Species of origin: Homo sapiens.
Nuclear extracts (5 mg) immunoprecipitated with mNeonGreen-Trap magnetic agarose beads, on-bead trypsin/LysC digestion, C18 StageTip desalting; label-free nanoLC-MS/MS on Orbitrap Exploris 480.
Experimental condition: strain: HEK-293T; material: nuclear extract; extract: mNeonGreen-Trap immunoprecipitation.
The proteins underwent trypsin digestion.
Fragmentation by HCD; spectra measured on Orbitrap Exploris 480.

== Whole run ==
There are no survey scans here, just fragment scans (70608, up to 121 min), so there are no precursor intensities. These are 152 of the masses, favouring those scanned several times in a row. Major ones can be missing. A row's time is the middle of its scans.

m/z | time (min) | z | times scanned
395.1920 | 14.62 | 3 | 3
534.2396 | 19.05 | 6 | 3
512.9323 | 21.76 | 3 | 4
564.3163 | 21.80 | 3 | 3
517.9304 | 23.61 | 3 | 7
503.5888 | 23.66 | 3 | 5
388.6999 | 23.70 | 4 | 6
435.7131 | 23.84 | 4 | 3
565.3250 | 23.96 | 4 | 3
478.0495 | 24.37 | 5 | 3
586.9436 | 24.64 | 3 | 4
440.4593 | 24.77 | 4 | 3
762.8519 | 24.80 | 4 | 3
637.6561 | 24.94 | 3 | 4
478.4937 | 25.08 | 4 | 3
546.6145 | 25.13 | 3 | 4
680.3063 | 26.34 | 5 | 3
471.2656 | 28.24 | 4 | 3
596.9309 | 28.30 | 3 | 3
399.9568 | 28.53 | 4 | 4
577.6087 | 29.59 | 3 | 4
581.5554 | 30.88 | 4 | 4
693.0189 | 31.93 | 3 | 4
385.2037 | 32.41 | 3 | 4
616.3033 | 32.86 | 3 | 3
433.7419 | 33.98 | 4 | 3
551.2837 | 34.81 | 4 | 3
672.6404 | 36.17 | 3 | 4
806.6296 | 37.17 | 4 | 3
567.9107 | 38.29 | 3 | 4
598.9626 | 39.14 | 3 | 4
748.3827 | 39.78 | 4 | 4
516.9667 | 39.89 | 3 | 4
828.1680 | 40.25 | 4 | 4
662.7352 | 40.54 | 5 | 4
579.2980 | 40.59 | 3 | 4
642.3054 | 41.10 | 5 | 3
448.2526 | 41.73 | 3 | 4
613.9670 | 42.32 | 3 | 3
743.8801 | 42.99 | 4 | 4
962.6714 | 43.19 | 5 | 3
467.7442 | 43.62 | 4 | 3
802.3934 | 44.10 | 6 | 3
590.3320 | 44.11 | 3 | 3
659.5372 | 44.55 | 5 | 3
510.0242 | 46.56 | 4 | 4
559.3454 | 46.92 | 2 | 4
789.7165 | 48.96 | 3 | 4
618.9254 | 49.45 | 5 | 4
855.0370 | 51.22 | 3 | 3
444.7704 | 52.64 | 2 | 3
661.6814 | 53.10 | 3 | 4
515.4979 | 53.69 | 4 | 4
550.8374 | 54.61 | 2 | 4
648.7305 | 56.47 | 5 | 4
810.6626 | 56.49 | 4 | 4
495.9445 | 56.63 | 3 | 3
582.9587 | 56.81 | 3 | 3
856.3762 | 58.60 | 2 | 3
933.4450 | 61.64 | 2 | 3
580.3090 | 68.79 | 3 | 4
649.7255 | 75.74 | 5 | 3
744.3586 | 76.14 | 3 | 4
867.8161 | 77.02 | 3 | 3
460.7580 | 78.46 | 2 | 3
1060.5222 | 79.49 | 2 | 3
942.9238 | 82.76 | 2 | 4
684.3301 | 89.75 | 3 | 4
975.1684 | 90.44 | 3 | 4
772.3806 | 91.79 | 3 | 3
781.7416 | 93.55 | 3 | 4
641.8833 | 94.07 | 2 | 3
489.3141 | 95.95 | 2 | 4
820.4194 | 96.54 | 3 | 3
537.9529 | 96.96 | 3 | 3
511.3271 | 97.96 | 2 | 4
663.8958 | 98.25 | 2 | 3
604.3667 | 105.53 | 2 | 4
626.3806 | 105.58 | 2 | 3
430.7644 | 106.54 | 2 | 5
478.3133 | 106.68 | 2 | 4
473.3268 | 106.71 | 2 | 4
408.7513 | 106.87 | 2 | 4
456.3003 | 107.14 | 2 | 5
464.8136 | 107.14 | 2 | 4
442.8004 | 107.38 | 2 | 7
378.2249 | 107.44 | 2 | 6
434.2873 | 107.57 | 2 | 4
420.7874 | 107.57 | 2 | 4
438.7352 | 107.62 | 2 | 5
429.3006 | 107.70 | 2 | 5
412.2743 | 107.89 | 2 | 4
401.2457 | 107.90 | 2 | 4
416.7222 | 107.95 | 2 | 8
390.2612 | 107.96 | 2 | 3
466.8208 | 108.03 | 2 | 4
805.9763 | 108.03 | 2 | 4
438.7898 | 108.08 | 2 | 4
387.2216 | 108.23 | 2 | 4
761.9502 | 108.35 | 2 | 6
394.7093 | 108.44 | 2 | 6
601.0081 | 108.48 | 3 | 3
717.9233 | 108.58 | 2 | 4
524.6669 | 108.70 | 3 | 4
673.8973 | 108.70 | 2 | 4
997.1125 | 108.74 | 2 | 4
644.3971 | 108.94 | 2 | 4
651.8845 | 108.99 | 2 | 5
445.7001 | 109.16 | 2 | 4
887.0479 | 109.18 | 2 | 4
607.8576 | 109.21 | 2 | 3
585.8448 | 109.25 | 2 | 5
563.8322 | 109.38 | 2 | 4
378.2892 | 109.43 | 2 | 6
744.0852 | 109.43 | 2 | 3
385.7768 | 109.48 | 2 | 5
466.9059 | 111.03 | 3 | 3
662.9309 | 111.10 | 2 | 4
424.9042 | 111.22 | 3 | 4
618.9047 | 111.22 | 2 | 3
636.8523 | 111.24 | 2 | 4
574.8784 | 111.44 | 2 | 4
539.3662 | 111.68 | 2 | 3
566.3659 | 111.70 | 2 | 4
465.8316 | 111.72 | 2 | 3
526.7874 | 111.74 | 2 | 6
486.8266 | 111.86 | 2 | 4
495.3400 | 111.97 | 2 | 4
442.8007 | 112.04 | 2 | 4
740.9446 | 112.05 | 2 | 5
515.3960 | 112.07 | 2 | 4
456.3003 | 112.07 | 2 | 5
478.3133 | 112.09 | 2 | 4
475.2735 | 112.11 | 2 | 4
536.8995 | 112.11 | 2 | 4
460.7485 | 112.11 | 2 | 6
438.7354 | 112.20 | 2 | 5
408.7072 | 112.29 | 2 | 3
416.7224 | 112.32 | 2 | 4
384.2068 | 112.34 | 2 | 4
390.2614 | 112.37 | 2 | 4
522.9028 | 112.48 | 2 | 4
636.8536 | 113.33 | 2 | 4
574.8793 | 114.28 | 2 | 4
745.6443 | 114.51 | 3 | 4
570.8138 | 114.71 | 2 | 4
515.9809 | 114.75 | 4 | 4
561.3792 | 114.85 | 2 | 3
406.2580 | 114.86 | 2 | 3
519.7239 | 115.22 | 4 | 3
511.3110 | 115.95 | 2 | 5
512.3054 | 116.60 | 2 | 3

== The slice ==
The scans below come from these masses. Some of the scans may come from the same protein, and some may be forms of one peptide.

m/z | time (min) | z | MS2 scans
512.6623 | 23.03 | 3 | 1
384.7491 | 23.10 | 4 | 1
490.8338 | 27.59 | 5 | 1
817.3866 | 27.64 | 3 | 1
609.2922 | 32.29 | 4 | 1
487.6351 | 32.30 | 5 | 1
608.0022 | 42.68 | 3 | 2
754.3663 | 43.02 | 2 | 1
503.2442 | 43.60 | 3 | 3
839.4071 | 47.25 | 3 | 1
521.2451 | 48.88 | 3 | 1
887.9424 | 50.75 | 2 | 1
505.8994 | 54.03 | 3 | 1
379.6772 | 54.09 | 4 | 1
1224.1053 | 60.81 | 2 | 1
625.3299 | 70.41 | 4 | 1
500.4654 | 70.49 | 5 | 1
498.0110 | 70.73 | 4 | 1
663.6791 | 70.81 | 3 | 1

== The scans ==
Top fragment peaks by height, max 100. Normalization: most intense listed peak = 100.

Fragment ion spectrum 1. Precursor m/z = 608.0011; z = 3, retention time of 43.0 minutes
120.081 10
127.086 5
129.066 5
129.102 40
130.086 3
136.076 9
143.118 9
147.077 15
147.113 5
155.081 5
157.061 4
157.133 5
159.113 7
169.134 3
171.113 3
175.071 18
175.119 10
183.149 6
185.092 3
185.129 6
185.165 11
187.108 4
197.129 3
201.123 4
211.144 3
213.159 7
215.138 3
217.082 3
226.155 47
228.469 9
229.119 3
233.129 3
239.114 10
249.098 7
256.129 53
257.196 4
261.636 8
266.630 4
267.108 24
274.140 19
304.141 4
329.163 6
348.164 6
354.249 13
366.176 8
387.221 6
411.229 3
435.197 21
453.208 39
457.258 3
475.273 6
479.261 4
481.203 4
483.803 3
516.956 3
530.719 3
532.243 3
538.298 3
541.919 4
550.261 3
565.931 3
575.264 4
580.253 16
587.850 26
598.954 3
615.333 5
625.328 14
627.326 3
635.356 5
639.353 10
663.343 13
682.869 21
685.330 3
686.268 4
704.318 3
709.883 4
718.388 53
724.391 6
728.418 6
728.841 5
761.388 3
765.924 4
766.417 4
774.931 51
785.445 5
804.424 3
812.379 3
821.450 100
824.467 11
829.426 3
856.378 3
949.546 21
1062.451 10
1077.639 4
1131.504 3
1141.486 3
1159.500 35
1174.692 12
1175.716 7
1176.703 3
Best candidate: SSVLASCPKKPVSSYLR
ID confidence: 99%
Fragment ions:
136.08 Imm-Y
147.08 a2
157.06 b2-H2O
157.13 internal-LA-CO
159.11 internal-SV-CO
169.13 internal-PV-CO
175.07 b2
175.12 y1
185.13 internal-LA
185.17 internal-VL-CO
187.11 internal-SV
197.13 internal-PV
213.16 internal-VL
226.16 internal-PK
256.13 b3-H2O
257.20 internal-KK
274.14 b3
329.16 internal-CPK
354.25 internal-PKK
387.22 b4
411.23 y7^2
457.26 internal-CPKK
475.27 y8^2
516.96 y14^3
538.30 y4
587.85 y10^2
625.33 y5
639.35 y11^2
682.87 y12^2
718.39 y13^2
724.39 y6
765.92 y14-H2O^2
766.42 y14-NH3^2
774.93 y14^2
804.42 y7-NH3
821.45 y7
824.47 y15^2
949.55 y8
1077.64 y9
1174.69 y10

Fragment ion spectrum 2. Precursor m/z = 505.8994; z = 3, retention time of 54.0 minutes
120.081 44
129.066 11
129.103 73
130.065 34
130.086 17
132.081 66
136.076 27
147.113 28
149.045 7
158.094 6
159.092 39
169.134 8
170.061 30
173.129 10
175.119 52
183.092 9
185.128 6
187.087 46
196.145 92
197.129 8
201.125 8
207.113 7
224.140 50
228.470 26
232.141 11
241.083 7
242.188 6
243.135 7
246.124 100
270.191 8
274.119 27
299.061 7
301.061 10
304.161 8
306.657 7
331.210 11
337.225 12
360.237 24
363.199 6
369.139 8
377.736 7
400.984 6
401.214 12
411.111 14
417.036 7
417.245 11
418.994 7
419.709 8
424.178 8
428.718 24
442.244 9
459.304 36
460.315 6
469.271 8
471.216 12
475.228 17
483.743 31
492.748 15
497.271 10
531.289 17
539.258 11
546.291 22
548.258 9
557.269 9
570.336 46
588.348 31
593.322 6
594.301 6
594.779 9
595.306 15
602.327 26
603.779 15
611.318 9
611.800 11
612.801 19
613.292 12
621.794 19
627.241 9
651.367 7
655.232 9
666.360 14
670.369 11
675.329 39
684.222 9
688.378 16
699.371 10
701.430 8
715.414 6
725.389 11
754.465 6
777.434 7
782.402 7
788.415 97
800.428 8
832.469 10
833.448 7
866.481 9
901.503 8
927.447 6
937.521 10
Best candidate: SWEEQMIEVGRK plus an aluminium ion in place of three protons (+23.958 Da), site not determined
ID confidence: 90%
Fragment ions:
129.10 y1-H2O
130.09 y1-NH3
147.11 y1
159.09 Imm-W
246.12 a2
274.12 b2
306.66 y5^2
360.24 y3
363.20 y6^2
419.71 y7-H2O^2
428.72 y7^2
459.30 y4
483.74 y8-H2O^2
492.75 y8^2
557.27 y9^2
594.30 y5-H2O
621.79 y10^2
725.39 y6

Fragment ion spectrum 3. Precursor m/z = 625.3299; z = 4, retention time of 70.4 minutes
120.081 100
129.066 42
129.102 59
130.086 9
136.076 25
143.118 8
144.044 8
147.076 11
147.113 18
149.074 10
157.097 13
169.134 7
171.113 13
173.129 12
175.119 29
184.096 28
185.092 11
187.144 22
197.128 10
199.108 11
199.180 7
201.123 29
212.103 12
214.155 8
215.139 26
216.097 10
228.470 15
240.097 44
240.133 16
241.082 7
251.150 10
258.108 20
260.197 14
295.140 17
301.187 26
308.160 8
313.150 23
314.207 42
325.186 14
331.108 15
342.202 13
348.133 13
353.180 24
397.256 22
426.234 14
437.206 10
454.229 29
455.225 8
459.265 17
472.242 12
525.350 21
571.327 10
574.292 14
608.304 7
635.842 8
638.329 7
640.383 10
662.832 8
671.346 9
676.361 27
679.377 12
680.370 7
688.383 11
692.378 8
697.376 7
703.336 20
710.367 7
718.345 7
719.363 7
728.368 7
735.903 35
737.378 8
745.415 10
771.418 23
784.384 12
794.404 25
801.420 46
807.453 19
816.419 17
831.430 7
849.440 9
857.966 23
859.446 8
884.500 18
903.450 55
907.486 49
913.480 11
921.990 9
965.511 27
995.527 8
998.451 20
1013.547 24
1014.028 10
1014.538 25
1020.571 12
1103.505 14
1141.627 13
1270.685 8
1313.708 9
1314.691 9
Best candidate: EQLTPSQIMSLEKEIMDKHLK
ID confidence: 99%
Fragment ions:
129.10 y1-H2O
130.09 y1-NH3
147.11 y1
240.10 b2-H2O
241.08 b2-NH3
258.11 b2
260.20 y2
295.14 internal-PSQ-H2O
313.15 internal-PSQ
353.18 b3-H2O
397.26 y3
426.23 internal-PSQI
454.23 b4-H2O
472.24 b4
525.35 y4
571.33 y9^2
635.84 y10^2
640.38 y5
676.36 y17^3
692.38 y11^2
735.90 y12^2
771.42 y6
784.38 b7
801.42 y13^2
849.44 y14-NH3^2
857.97 y14^2
884.50 y7
913.48 y15-NH3^2
921.99 y15^2
965.51 y16^2
995.53 y8-H2O
1013.55 y8
1014.03 y17^2
1141.63 y9
1270.69 y10

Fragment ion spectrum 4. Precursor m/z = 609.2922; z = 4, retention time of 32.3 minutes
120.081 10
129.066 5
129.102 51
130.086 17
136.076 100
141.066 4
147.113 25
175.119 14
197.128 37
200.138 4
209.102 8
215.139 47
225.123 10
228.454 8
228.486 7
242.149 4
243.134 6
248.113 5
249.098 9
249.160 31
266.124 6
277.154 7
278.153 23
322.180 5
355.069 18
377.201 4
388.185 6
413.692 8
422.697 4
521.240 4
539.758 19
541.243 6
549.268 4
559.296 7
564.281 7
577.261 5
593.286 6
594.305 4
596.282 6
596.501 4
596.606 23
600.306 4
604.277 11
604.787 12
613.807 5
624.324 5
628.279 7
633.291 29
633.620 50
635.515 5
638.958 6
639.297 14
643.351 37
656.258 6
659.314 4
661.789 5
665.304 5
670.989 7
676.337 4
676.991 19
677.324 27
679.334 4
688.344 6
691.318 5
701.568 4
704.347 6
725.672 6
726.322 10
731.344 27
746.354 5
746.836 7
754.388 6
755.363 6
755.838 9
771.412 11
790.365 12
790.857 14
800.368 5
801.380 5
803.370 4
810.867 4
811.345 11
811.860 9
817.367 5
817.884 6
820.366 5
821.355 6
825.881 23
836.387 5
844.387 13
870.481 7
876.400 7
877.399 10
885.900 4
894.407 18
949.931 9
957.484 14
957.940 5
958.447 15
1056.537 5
Best candidate: ELYIQHAKEDETRYHNEMK
ID confidence: 99%
Fragment ions:
129.10 y1-H2O
130.09 y1-NH3
136.08 Imm-Y
147.11 y1
200.14 internal-AK
209.10 internal-HA
215.14 a2
225.12 b2-H2O
242.15 internal-IQ
243.13 b2
249.16 internal-LY-CO
266.12 internal-QH
277.15 internal-LY
278.15 y2
388.19 b3-H2O
521.24 y4
539.76 y8^2
596.61 y14^3
604.28 y9^2
604.79 precursor-H2O^4
639.30 y15^3
661.79 y10^2
676.99 y16^3
677.32 y16^3 iso1
726.32 y11^2
731.34 y17^3
790.37 y12^2
817.37 y13-NH3^2
821.36 y6
825.88 y13^2
885.90 y14-NH3^2
894.41 y14^2
949.93 y15-NH3^2
958.45 y15^2

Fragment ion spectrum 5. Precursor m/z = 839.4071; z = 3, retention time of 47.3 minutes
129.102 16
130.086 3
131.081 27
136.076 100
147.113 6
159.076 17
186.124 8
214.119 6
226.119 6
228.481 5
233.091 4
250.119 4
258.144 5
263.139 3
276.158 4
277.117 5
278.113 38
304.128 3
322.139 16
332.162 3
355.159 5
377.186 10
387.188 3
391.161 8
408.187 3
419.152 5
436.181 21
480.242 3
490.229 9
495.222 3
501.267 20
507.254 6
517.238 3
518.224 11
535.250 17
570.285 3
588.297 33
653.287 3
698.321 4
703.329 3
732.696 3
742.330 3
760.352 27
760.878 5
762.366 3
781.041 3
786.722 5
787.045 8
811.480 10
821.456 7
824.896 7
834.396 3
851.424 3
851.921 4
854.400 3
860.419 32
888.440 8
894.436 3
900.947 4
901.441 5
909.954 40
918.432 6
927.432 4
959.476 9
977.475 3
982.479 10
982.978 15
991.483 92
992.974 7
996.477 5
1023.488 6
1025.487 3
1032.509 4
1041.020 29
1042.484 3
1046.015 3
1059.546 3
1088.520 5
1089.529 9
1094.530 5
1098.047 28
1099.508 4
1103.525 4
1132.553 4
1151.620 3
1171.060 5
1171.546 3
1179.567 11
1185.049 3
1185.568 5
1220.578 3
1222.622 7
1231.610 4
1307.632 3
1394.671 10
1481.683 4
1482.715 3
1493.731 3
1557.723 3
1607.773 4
Best candidate: SAYNVYVAERFQEAKGDSPQEK
ID confidence: 99%
Fragment ions:
129.10 y1-H2O
130.09 y1-NH3
131.08 a2
136.08 Imm-Y
147.11 y1
159.08 b2
186.12 internal-KG
214.12 internal-NV
226.12 internal-PQ
250.12 internal-YN-CO
258.14 y2-H2O
263.14 internal-VY
276.16 y2
278.11 internal-YN
304.13 b3-H2O
322.14 b3
355.16 internal-PQE
387.19 y3-NH3
408.19 a4
419.15 b4-NH3
436.18 b4
480.24 y9^2
501.27 y4
507.25 a5
517.24 b5-H2O
518.22 b5-NH3
535.25 b5
570.29 y5-H2O
588.30 y5
698.32 b6
703.33 y6
742.33 y7-H2O
760.35 y7
786.72 y20^3
824.90 y14^2
851.42 y15-H2O^2
851.92 y15-H2O^2 iso1
860.42 y15^2
888.44 y8
900.95 y16-H2O^2
901.44 y16-NH3^2
909.95 y16^2
959.48 y9
982.48 y17-H2O^2
982.98 y17-NH3^2
991.48 y17^2
1032.51 y18-NH3^2
1041.02 y18^2
1088.52 y10
1089.53 y19-NH3^2
1098.05 y19^2
1171.06 y20-NH3^2
1179.57 y20^2
1185.57 b21^2
1557.72 b13

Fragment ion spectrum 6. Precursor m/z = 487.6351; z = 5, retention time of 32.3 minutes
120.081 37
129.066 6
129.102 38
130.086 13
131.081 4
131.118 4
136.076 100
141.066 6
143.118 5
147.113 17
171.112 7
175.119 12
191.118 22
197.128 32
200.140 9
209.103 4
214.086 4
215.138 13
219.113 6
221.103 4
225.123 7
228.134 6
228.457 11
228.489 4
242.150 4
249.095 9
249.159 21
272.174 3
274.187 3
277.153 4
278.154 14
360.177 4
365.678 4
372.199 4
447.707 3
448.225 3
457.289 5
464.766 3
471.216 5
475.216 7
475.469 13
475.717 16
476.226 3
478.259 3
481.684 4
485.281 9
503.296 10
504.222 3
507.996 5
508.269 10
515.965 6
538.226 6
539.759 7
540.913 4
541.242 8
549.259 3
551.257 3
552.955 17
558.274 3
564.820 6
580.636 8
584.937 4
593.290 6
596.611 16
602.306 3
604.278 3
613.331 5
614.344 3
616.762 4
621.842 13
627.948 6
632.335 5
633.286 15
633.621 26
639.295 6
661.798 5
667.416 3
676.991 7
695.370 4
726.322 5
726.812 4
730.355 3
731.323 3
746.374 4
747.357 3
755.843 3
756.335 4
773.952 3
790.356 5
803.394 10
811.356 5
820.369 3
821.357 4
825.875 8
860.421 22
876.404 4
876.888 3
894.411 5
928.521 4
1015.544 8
The same neutral mass as scan 4, in a different charge state and at about the same time. The peaks in common include that scan's y10^2, y11^2, y12^2, y13^2, y14^2, y14^3, y15^3 and y16^3.
Best candidate: ELYIQHAKEDETRYHNEMK
ID confidence: 99%
Fragment ions:
129.10 y1-H2O
130.09 y1-NH3
136.08 Imm-Y
147.11 y1
215.14 a2
225.12 b2-H2O
278.15 y2
360.18 y8^3
504.22 y4-NH3
539.76 y8^2
596.61 y14^3
604.28 y9^2
639.30 y15^3
661.80 y10^2
676.99 y16^3
726.32 y11^2
790.36 y12^2
821.36 y6
825.88 y13^2
894.41 y14^2

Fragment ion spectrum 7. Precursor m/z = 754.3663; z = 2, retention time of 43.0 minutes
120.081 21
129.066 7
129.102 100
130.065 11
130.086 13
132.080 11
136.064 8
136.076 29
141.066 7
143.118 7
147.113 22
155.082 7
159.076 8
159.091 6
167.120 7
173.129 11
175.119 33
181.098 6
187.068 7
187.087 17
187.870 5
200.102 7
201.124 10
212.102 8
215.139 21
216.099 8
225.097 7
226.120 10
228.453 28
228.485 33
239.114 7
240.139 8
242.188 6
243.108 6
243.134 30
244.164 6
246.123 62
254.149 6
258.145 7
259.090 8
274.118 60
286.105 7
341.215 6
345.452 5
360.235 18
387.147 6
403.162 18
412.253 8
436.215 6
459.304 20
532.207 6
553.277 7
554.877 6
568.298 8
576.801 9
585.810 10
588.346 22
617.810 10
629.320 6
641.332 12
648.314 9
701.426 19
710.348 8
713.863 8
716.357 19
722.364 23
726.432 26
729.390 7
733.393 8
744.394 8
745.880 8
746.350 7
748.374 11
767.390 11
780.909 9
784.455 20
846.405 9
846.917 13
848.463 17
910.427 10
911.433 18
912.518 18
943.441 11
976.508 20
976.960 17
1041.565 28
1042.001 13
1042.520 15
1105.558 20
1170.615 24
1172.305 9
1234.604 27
Compared with scan 2, this peptide measures about 7.96 Da lighter. The peaks in common include that scan's b2, y1, y3 and y4. Moved by the same mass, divided by the ion's charge: scan 2's y9^2 to 553.28, y10^2 to 617.81.
Best candidate: SWEEQM[+15.9949]IEVGRK
ID confidence: 99%
Fragment ions:
129.10 y1-H2O
130.09 y1-NH3
147.11 y1
159.09 Imm-W
246.12 a2
274.12 b2
360.24 y3
403.16 b3
459.30 y4
532.21 b4
553.28 y9^2
585.81 y10-CH4SO^2
588.35 y5
617.81 y10^2
701.43 y6
722.36 precursor-CH4SO^2
848.46 y7
976.51 y8
1041.57 y9-CH4SO
1105.56 y9
1170.62 y10-CH4SO
1234.60 y10

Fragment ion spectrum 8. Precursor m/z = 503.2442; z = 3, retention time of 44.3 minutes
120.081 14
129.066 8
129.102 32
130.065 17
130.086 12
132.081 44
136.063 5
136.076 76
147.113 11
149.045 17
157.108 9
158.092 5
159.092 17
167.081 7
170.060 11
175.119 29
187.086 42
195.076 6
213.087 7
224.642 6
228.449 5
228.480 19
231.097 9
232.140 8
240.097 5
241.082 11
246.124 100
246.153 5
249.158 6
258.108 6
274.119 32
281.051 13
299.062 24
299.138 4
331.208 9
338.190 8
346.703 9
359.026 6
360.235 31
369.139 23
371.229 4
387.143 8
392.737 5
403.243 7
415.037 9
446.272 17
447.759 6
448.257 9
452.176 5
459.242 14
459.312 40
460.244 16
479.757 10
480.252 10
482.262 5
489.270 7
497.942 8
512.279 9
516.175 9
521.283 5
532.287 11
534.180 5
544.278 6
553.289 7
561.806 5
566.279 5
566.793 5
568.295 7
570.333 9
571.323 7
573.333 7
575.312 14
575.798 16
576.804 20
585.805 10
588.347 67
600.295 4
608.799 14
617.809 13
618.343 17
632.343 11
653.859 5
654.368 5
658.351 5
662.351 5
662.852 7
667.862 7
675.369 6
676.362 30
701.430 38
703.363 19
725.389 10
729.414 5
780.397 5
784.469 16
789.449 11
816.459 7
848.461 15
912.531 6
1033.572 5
Same neutral mass as scan 7, at another charge. Recurring here: scan 7's b2, y1, y3, y5, y6, y7, y9^2 and y10^2.
Best candidate: SWEEQM[+15.9949]IEVGRK
ID confidence: 99%
Fragment ions:
129.10 y1-H2O
130.09 y1-NH3
147.11 y1
159.09 Imm-W
246.12 a2
274.12 b2
360.24 y3
479.76 y8-H2O^2
480.25 y8-NH3^2
544.28 y9-H2O^2
553.29 y9^2
570.33 y5-H2O
571.32 y5-NH3
585.81 y10-CH4SO^2
588.35 y5
608.80 y10-H2O^2
617.81 y10^2
701.43 y6
784.47 y7-CH4SO
848.46 y7
912.53 y8-CH4SO

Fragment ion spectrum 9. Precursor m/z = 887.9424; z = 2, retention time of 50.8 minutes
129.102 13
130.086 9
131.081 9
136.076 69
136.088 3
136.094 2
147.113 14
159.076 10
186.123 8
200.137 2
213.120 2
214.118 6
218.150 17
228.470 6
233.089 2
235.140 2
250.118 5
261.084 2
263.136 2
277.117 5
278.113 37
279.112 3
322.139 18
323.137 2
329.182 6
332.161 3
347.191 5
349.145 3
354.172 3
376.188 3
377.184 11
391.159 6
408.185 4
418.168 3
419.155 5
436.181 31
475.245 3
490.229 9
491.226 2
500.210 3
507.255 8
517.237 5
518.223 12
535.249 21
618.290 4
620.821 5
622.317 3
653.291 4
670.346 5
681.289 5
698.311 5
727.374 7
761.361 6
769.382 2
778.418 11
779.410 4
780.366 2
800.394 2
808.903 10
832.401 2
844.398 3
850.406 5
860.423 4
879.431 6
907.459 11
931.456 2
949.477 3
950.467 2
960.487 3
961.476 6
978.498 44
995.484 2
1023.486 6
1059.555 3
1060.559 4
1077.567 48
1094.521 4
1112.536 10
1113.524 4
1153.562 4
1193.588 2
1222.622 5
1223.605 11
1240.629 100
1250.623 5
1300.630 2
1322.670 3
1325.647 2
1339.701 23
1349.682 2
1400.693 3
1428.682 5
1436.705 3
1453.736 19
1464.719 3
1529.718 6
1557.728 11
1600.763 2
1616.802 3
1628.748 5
Against scan 5, the neutral mass is about 741.33 Da lighter. The peaks in common include scan 5's b2, b3, b4, b5, b6, b13 and y1. Moved by the same mass, divided by the ion's charge: that scan's y9 to 218.15 (y2 here), y10 to 347.19 (y3 here), y17^2 to 620.82 (y10^2 here), y18^2 to 670.35 (y11^2 here), y19^2 to 727.37 (y12^2 here).
Best candidate: SAYNVYVAERFQEAK
ID confidence: 99%
Fragment ions:
129.10 y1-H2O
130.09 y1-NH3
131.08 a2
136.08 Imm-Y
147.11 y1
159.08 b2
186.12 internal-NV-CO
200.14 y2-H2O
214.12 internal-NV
218.15 y2
250.12 internal-YN-CO
278.11 internal-YN
322.14 b3
329.18 y3-H2O
347.19 y3
408.19 a4
418.17 b4-H2O
419.16 b4-NH3
436.18 b4
475.25 y4
507.26 a5
517.24 b5-H2O
518.22 b5-NH3
535.25 b5
620.82 y10^2
622.32 y5
670.35 y11^2
681.29 b6-NH3
698.31 b6
727.37 y12^2
778.42 y6
800.39 y13-NH3^2
808.90 y13^2
850.41 b8-H2O
879.43 precursor-NH3^2
907.46 y7
960.49 y8-H2O
961.48 y8-NH3
978.50 y8
1059.56 y9-H2O
1077.57 y9
1153.56 b10
1222.62 y10-H2O
1223.61 y10-NH3
1240.63 y10
1300.63 b11
1322.67 y11-NH3
1339.70 y11
1400.69 a12
1428.68 b12
1436.71 y12-NH3
1453.74 y12
1557.73 b13
1616.80 y13

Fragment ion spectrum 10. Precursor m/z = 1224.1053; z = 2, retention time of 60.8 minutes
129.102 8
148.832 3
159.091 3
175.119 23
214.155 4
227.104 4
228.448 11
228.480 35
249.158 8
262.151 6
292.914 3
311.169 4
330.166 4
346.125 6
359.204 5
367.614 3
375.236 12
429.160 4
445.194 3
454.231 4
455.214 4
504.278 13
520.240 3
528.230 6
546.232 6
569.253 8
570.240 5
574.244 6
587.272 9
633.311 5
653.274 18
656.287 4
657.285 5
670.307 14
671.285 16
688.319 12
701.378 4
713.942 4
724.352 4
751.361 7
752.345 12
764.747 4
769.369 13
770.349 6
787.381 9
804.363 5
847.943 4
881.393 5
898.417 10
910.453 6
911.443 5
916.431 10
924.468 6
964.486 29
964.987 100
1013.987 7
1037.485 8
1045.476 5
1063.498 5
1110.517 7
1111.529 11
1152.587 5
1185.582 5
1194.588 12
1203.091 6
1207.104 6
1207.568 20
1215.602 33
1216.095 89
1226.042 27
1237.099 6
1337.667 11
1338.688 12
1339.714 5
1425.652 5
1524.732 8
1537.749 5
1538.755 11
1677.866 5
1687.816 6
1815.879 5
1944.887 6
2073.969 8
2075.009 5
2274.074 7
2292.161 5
Best candidate: IYQDAYRAEWQVYKEEISR
ID confidence: 99%
Fragment ions:
159.09 Imm-W
175.12 y1
249.16 a2
262.15 y2
375.24 y3
504.28 y4
520.24 b4
574.24 b5-NH3
633.31 y5
910.45 b7
924.47 y7
964.49 y15^2
1110.52 b9
1215.60 precursor-NH3^2
1216.10 precursor-NH3^2 iso1
1337.67 y10
1537.75 y12

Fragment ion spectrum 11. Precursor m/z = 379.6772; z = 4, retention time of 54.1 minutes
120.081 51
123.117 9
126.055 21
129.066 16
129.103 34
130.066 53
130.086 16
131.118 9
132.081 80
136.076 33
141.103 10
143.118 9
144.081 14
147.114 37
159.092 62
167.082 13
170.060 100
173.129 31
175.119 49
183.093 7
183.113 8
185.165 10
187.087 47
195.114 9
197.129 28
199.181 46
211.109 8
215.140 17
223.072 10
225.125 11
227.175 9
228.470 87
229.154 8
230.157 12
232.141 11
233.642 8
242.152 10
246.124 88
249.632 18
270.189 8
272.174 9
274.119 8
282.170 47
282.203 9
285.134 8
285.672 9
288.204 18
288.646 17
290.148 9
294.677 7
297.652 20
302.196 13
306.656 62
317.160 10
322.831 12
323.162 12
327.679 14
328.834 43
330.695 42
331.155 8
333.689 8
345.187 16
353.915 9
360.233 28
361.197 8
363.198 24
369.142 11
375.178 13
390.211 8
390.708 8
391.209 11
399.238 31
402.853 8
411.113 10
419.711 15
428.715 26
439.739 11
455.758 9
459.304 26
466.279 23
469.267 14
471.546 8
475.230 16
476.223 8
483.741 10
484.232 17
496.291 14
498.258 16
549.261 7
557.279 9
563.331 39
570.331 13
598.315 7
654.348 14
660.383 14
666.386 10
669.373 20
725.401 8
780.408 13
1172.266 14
Same neutral mass as scan 2, at another charge and at about the same time. Shared peaks include scan 2's y1, y3, y4, y5^2, y6, y6^2, y7^2 and y9^2.
Best candidate: SWEEQMIEVGRK plus an aluminium ion in place of three protons (+23.958 Da), site not determined
ID confidence: 90%
Fragment ions:
129.10 y1-H2O
130.09 y1-NH3
147.11 y1
159.09 Imm-W
230.16 y4^2
246.12 a2
274.12 b2
297.65 y5-H2O^2
306.66 y5^2
328.83 y8^3
360.23 y3
363.20 y6^2
375.18 precursor-H2O^4
419.71 y7-H2O^2
428.72 y7^2
459.30 y4
483.74 y8-H2O^2
484.23 y8-NH3^2
557.28 y9^2
725.40 y6

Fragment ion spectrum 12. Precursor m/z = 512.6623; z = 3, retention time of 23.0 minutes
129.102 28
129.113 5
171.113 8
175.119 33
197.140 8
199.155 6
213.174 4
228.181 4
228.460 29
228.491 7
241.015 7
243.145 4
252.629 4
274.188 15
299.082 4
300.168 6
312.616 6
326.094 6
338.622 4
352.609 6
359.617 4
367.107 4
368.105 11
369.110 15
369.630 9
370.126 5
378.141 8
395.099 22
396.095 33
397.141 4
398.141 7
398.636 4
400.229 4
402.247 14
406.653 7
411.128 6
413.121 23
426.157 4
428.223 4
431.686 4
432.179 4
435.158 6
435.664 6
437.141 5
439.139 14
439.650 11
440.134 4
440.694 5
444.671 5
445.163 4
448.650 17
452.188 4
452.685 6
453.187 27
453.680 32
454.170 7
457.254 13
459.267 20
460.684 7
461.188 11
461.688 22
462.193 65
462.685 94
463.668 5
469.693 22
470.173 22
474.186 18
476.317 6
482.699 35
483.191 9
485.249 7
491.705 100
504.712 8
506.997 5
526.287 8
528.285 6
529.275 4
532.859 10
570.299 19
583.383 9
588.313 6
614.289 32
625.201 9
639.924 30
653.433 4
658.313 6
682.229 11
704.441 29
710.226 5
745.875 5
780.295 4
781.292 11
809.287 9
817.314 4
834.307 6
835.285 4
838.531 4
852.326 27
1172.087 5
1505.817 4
Best candidate: KELTLLGKPKRPR
ID confidence: 90%
Fragment ions:
129.11 Imm-R
175.12 y1
476.32 y8^2
507.00 precursor-NH3^3
532.86 y9^2
583.38 y10^2
639.92 y11^2
653.43 y5
704.44 y12^2
838.53 y7

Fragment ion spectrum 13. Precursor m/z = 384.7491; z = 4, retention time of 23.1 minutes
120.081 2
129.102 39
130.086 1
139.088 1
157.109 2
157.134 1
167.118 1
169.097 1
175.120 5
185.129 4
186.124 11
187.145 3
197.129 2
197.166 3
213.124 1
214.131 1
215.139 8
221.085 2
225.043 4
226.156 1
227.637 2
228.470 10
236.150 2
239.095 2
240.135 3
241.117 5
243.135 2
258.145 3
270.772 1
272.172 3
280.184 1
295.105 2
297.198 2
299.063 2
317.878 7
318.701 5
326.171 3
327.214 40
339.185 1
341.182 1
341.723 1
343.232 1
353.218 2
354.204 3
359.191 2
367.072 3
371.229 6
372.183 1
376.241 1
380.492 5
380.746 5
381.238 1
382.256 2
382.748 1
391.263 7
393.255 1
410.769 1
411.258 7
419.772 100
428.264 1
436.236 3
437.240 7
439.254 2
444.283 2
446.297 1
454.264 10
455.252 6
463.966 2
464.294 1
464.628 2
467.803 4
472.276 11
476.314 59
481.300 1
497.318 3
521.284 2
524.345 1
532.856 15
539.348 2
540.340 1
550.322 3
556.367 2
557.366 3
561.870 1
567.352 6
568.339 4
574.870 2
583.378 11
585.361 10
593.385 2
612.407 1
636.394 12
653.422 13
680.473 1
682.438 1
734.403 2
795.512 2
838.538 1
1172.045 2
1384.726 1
Same neutral mass as scan 12, at another charge and at about the same time. Recurring here: that scan's y1, y5, y7, y8^2, y9^2 and y10^2.
Best candidate: KELTLLGKPKRPR
ID confidence: 99%
Fragment ions:
157.11 y1-H2O
175.12 y1
186.12 internal-GK
187.15 internal-LT-CO
197.13 internal-LT-H2O
215.14 internal-LT
226.16 internal-KP
227.64 b4-H2O^2
240.14 b2-H2O
241.12 b2-NH3
243.14 internal-EL
258.15 b2
272.17 y2
280.18 y7^3
317.88 y8^3
318.70 y5-NH3^2
327.21 y5^2
343.23 a3
353.22 b3-H2O
354.20 b3-NH3
371.23 b3
380.49 precursor-NH3^4
380.75 precursor-NH3^4 iso1
382.26 internal-PKR
382.75 y6-NH3^2
391.26 y6^2
411.26 y7-NH3^2
419.77 y7^2
444.28 a4
454.26 b4-H2O
455.25 b4-NH3
467.80 y8-NH3^2
472.28 b4
476.31 y8^2
524.35 y9-NH3^2
532.86 y9^2
556.37 y4
557.37 a5
567.35 b5-H2O
568.34 b5-NH3
574.87 y10-NH3^2
583.38 y10^2
585.36 b5
636.39 y5-NH3
653.42 y5
838.54 y7

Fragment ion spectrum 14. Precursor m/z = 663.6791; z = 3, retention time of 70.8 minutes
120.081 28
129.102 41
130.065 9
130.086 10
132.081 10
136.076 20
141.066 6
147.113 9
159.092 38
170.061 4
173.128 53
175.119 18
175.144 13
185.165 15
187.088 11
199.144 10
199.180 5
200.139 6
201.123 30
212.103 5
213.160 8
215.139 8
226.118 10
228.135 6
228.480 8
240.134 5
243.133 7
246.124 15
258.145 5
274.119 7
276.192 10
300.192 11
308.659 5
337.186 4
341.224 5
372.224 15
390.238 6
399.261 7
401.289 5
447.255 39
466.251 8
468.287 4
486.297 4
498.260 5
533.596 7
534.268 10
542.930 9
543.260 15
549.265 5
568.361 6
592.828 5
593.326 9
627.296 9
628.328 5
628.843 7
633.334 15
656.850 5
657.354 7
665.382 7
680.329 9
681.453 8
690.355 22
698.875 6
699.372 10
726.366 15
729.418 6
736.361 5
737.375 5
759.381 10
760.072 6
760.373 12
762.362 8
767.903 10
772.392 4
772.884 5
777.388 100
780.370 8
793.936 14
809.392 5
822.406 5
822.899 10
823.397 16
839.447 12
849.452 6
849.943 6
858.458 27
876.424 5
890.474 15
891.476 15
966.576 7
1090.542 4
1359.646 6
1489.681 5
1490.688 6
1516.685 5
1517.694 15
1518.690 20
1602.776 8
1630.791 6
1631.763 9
Relative to scan 11, this peptide measures about 473.34 Da heavier. The peaks in common include scan 11's b2. Moved by the same mass, divided by the ion's charge: that scan's y7^2 to 665.38 (y11^2 here), y9^2 to 793.94 (y13^2 here).
Best candidate: SWEEQMIEVGRKDLLR
ID confidence: 90%
Fragment ions:
159.09 Imm-W
175.12 y1
246.12 a2
274.12 b2
401.29 y3
665.38 y11^2
729.42 y12^2
737.38 b12^2
793.94 y13^2
849.45 y14-H2O^2
849.94 y14-NH3^2
858.46 y14^2

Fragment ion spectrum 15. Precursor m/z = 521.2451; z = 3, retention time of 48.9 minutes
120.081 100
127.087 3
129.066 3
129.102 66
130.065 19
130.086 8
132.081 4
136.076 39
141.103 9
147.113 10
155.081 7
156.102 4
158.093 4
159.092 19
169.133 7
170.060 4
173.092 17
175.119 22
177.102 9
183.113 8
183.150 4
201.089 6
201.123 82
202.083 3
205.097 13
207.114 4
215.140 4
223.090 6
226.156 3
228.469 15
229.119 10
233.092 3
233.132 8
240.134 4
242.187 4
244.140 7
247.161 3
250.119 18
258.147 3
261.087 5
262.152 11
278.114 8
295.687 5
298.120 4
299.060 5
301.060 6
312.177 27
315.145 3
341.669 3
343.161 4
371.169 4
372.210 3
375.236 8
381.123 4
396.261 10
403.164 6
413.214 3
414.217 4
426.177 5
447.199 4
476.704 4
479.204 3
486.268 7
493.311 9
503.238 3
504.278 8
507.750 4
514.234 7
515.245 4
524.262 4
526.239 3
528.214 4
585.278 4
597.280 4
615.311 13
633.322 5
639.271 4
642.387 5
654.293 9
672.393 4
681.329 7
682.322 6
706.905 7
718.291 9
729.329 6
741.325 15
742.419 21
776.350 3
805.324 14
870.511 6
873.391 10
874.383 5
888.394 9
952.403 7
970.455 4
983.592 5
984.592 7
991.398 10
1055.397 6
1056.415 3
Relative to scan 10, this peptide measures about 885.48 Da lighter. Recurring here: scan 10's y1, y2, y3 and y4.
Best candidate: AEWQVYKEEISR with an aluminium ion in place of three protons (+23.958 Da) (unlocalised)
ID confidence: 70%
Fragment ions:
136.08 Imm-Y
158.09 y1-NH3
159.09 Imm-W
173.09 a2
175.12 y1
201.09 b2
244.14 y2-H2O
262.15 y2
375.24 y3
486.27 y4-H2O
504.28 y4
515.25 precursor-H2O^3
524.26 y8^2
639.27 y5-H2O
681.33 y10^2

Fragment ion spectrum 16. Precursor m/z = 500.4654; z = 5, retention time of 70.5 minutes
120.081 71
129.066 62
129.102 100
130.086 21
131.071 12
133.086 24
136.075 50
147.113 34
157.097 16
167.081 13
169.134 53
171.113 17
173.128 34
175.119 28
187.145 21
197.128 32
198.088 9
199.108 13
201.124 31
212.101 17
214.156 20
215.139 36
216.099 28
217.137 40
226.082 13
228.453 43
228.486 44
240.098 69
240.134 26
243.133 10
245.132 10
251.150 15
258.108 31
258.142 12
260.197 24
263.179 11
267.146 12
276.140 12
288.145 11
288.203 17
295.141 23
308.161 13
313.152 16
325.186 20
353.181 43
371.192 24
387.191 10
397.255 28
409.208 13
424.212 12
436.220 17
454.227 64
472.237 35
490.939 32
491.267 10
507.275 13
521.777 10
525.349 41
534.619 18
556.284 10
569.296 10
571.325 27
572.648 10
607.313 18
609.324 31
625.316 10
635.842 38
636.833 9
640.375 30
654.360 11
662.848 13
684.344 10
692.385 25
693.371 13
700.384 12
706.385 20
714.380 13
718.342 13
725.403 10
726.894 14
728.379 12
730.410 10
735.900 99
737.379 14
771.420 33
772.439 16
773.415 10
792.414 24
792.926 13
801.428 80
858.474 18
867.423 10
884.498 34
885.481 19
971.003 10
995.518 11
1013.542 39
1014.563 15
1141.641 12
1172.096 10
Same neutral mass as scan 3, in a different charge state and at about the same time. The peaks in common include that scan's y7, y8, y9, y9^2, y10^2, y11^2, y12^2 and y13^2.
Best candidate: EQLTPSQIMSLEKEIMDKHLK
ID confidence: 99%
Fragment ions:
129.10 y1-H2O
130.09 y1-NH3
147.11 y1
240.10 b2-H2O
258.11 b2
260.20 y2
263.18 y4^2
295.14 internal-PSQ-H2O
313.15 internal-PSQ
353.18 b3-H2O
371.19 b3
397.26 y3
454.23 b4-H2O
472.24 b4
490.94 y12^3
507.28 y8^2
525.35 y4
534.62 y13^3
569.30 b5
571.33 y9^2
635.84 y10^2
640.38 y5
692.39 y11^2
726.89 y12-H2O^2
735.90 y12^2
771.42 y6
792.41 y13-H2O^2
801.43 y13^2
884.50 y7
995.52 y8-H2O
1013.54 y8
1141.64 y9

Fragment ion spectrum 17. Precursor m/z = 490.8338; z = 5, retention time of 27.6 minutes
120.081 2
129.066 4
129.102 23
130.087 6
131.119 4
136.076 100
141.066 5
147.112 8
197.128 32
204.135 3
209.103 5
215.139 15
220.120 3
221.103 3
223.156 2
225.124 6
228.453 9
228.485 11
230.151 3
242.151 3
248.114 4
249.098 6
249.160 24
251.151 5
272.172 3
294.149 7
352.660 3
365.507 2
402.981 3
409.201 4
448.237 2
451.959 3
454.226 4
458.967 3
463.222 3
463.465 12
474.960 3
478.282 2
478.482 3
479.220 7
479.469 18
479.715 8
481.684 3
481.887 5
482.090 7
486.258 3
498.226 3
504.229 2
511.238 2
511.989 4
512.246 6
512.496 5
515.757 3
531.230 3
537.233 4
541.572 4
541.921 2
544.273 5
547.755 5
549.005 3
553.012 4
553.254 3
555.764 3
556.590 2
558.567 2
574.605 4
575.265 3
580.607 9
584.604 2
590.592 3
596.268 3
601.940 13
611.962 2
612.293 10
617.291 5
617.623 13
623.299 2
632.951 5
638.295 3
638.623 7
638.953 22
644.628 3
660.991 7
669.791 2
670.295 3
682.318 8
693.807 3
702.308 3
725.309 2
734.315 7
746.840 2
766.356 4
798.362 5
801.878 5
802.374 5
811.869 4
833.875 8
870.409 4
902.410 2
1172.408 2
Relative to scan 4, the neutral mass is about 15.99 Da heavier. Shared peaks include that scan's y1. Moved by the same mass, divided by the ion's charge: that scan's y2 to 294.15, y4 to 537.23, y8^2 to 547.76, y10^2 to 669.79, y11^2 to 734.32.
Best candidate: ELYIQHAKEDETRYHNEM[+15.9949]K
ID confidence: 99%
Fragment ions:
129.10 y1-H2O
130.09 y1-NH3
136.08 Imm-Y
147.11 y1
215.14 a2
225.12 b2-H2O
230.15 y2-CH4SO
294.15 y2
365.51 y8^3
515.76 y8-CH4SO^2
537.23 y4
547.76 y8^2
601.94 y14^3
644.63 y15^3
669.79 y10^2
670.30 y10^2 iso1
682.32 y16^3
702.31 y11-CH4SO^2
725.31 y11-H2O^2
734.32 y11^2
766.36 y12-CH4SO^2
798.36 y12^2
801.88 y13-CH4SO^2
802.37 y13-CH4SO^2 iso1
833.88 y13^2
870.41 y14-CH4SO^2
902.41 y14^2

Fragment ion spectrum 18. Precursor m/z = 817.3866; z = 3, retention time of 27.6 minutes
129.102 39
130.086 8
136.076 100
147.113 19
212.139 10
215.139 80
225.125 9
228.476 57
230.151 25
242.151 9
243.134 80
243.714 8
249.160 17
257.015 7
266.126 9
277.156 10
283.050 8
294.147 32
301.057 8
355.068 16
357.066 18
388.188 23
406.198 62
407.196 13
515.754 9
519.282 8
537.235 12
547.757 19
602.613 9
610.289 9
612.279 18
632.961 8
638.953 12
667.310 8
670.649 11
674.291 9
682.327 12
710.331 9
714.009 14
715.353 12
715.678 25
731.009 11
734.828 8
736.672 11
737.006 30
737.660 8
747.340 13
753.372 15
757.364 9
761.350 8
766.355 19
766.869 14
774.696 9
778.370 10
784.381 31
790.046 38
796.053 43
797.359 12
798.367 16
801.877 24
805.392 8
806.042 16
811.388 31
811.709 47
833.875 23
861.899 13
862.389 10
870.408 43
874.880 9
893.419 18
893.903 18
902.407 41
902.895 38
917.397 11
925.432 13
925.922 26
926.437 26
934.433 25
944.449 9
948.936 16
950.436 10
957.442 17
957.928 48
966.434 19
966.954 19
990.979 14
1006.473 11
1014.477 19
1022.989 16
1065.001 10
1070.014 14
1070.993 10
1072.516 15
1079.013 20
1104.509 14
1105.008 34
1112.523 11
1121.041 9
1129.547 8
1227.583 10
Same neutral mass as scan 17, at another charge and at about the same time. Shared peaks include that scan's y1, y2, y4, y8^2, y12^2, y13^2 and y14^2.
Best candidate: ELYIQHAKEDETRYHNEM[+15.9949]K
ID confidence: 99%
Fragment ions:
129.10 y1-H2O
130.09 y1-NH3
136.08 Imm-Y
147.11 y1
215.14 a2
225.13 b2-H2O
230.15 y2-CH4SO
242.15 internal-IQ
243.13 b2
249.16 internal-LY-CO
266.13 internal-QH
277.16 internal-LY
294.15 y2
388.19 b3-H2O
406.20 b3
515.75 y8-CH4SO^2
519.28 b4
537.24 y4
547.76 y8^2
612.28 y9^2
674.29 y5
736.67 y17^3
766.36 y12-CH4SO^2
796.05 precursor-CH4SO^3
798.37 y12^2
801.88 y13-CH4SO^2
811.39 precursor-H2O^3
811.71 precursor-NH3^3
833.88 y13^2
870.41 y14-CH4SO^2
893.90 y14-NH3^2
902.41 y14^2
934.43 y15-CH4SO^2
948.94 b15-NH3^2
957.93 y15-NH3^2
966.43 y15^2
990.98 y16-CH4SO^2
1014.48 b16^2
1022.99 y16^2
1070.01 b17-H2O^2
1072.52 y17-CH4SO^2
1079.01 b17^2
1104.51 y17^2
1105.01 y17^2 iso1
1227.58 b10

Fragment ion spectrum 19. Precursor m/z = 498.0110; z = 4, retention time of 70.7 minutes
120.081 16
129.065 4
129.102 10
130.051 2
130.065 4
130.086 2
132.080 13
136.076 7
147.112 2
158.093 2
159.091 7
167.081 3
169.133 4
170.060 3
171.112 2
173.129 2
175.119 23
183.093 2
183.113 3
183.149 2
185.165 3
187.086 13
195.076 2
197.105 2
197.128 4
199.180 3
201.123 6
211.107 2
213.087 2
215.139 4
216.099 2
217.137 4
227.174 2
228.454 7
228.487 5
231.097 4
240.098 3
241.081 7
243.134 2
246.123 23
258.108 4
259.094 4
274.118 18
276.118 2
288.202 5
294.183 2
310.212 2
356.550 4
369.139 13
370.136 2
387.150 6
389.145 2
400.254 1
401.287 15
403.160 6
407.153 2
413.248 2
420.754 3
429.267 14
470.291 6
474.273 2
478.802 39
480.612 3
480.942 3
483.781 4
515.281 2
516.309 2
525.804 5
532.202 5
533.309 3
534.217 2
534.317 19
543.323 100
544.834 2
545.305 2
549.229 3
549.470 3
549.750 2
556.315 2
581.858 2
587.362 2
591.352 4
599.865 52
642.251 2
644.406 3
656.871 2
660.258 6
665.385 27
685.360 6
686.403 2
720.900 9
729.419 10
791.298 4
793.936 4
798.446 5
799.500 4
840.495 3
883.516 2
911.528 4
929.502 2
The same neutral mass as scan 14, at another charge and at about the same time. Recurring here: that scan's b2, y1, y3, y11^2, y12^2 and y13^2.
Best candidate: SWEEQMIEVGRKDLLR
ID confidence: 99%
Fragment ions:
158.09 y1-NH3
159.09 Imm-W
175.12 y1
199.18 internal-LL-CO
215.14 internal-IE-CO
227.17 internal-LL
231.10 internal-EE-CO
240.10 internal-EQ-H2O
241.08 internal-EE-H2O
243.13 internal-IE
246.12 a2
258.11 internal-EQ
259.09 internal-EE
274.12 b2
288.20 y2
369.14 internal-EEQ-H2O
387.15 internal-EEQ
389.15 internal-EQM
401.29 y3
403.16 b3
420.75 y7-NH3^2
429.27 y7^2
470.29 y8-NH3^2
478.80 y8^2
516.31 y4
532.20 b4
534.32 y9-H2O^2
543.32 y9^2
591.35 y10-NH3^2
599.87 y10^2
642.25 b5-H2O
644.41 y5
656.87 y11-NH3^2
660.26 b5
665.39 y11^2
720.90 y12-NH3^2
729.42 y12^2
791.30 b6
793.94 y13^2
840.50 y7-NH3

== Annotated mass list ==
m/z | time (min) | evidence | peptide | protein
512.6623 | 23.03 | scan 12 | KELTLLGKPKRPR | TFAM
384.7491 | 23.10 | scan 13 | KELTLLGKPKRPR | TFAM
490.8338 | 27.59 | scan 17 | ELYIQHAKEDETRYHNEM[+15.9949]K | TFAM
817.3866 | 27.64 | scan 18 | ELYIQHAKEDETRYHNEM[+15.9949]K | TFAM
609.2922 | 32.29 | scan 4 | ELYIQHAKEDETRYHNEMK | TFAM
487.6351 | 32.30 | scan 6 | ELYIQHAKEDETRYHNEMK | TFAM
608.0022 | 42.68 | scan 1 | SSVLASCPKKPVSSYLR | TFAM
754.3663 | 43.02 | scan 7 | SWEEQM[+15.9949]IEVGRK | TFAM
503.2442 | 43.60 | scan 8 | SWEEQM[+15.9949]IEVGRK | TFAM
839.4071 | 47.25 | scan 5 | SAYNVYVAERFQEAKGDSPQEK | TFAM
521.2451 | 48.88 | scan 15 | AEWQVYKEEISR plus an aluminium ion in place of three protons (+23.958 Da), site not determined (uncertain) | TFAM, if the peptide is right
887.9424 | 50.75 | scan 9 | SAYNVYVAERFQEAK | TFAM
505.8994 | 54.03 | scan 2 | SWEEQMIEVGRK and an aluminium ion in place of three protons (+23.958 Da), position not fixed by the fragments | TFAM
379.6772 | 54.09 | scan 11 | SWEEQMIEVGRK, carrying an aluminium ion in place of three protons (+23.958 Da) at an undetermined site | TFAM
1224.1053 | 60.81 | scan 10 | IYQDAYRAEWQVYKEEISR | TFAM
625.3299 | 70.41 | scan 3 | EQLTPSQIMSLEKEIMDKHLK | TFAM
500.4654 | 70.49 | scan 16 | EQLTPSQIMSLEKEIMDKHLK | TFAM
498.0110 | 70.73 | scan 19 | SWEEQMIEVGRKDLLR | TFAM
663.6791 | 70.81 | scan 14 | SWEEQMIEVGRKDLLR | TFAM

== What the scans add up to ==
- Scans 1, 2, 3, 4, 5, 6, 7, 8, 9, 10, 11, 12, 13, 14, 16, 17, 18 and 19: 9 peptides of Transcription factor A, mitochondrial (TFAM, Q00059). These scans cover residues 43-59, 98-116, 119-139, 147-181 and 198-232 of its 246 residues. Scan 15 may belong here too.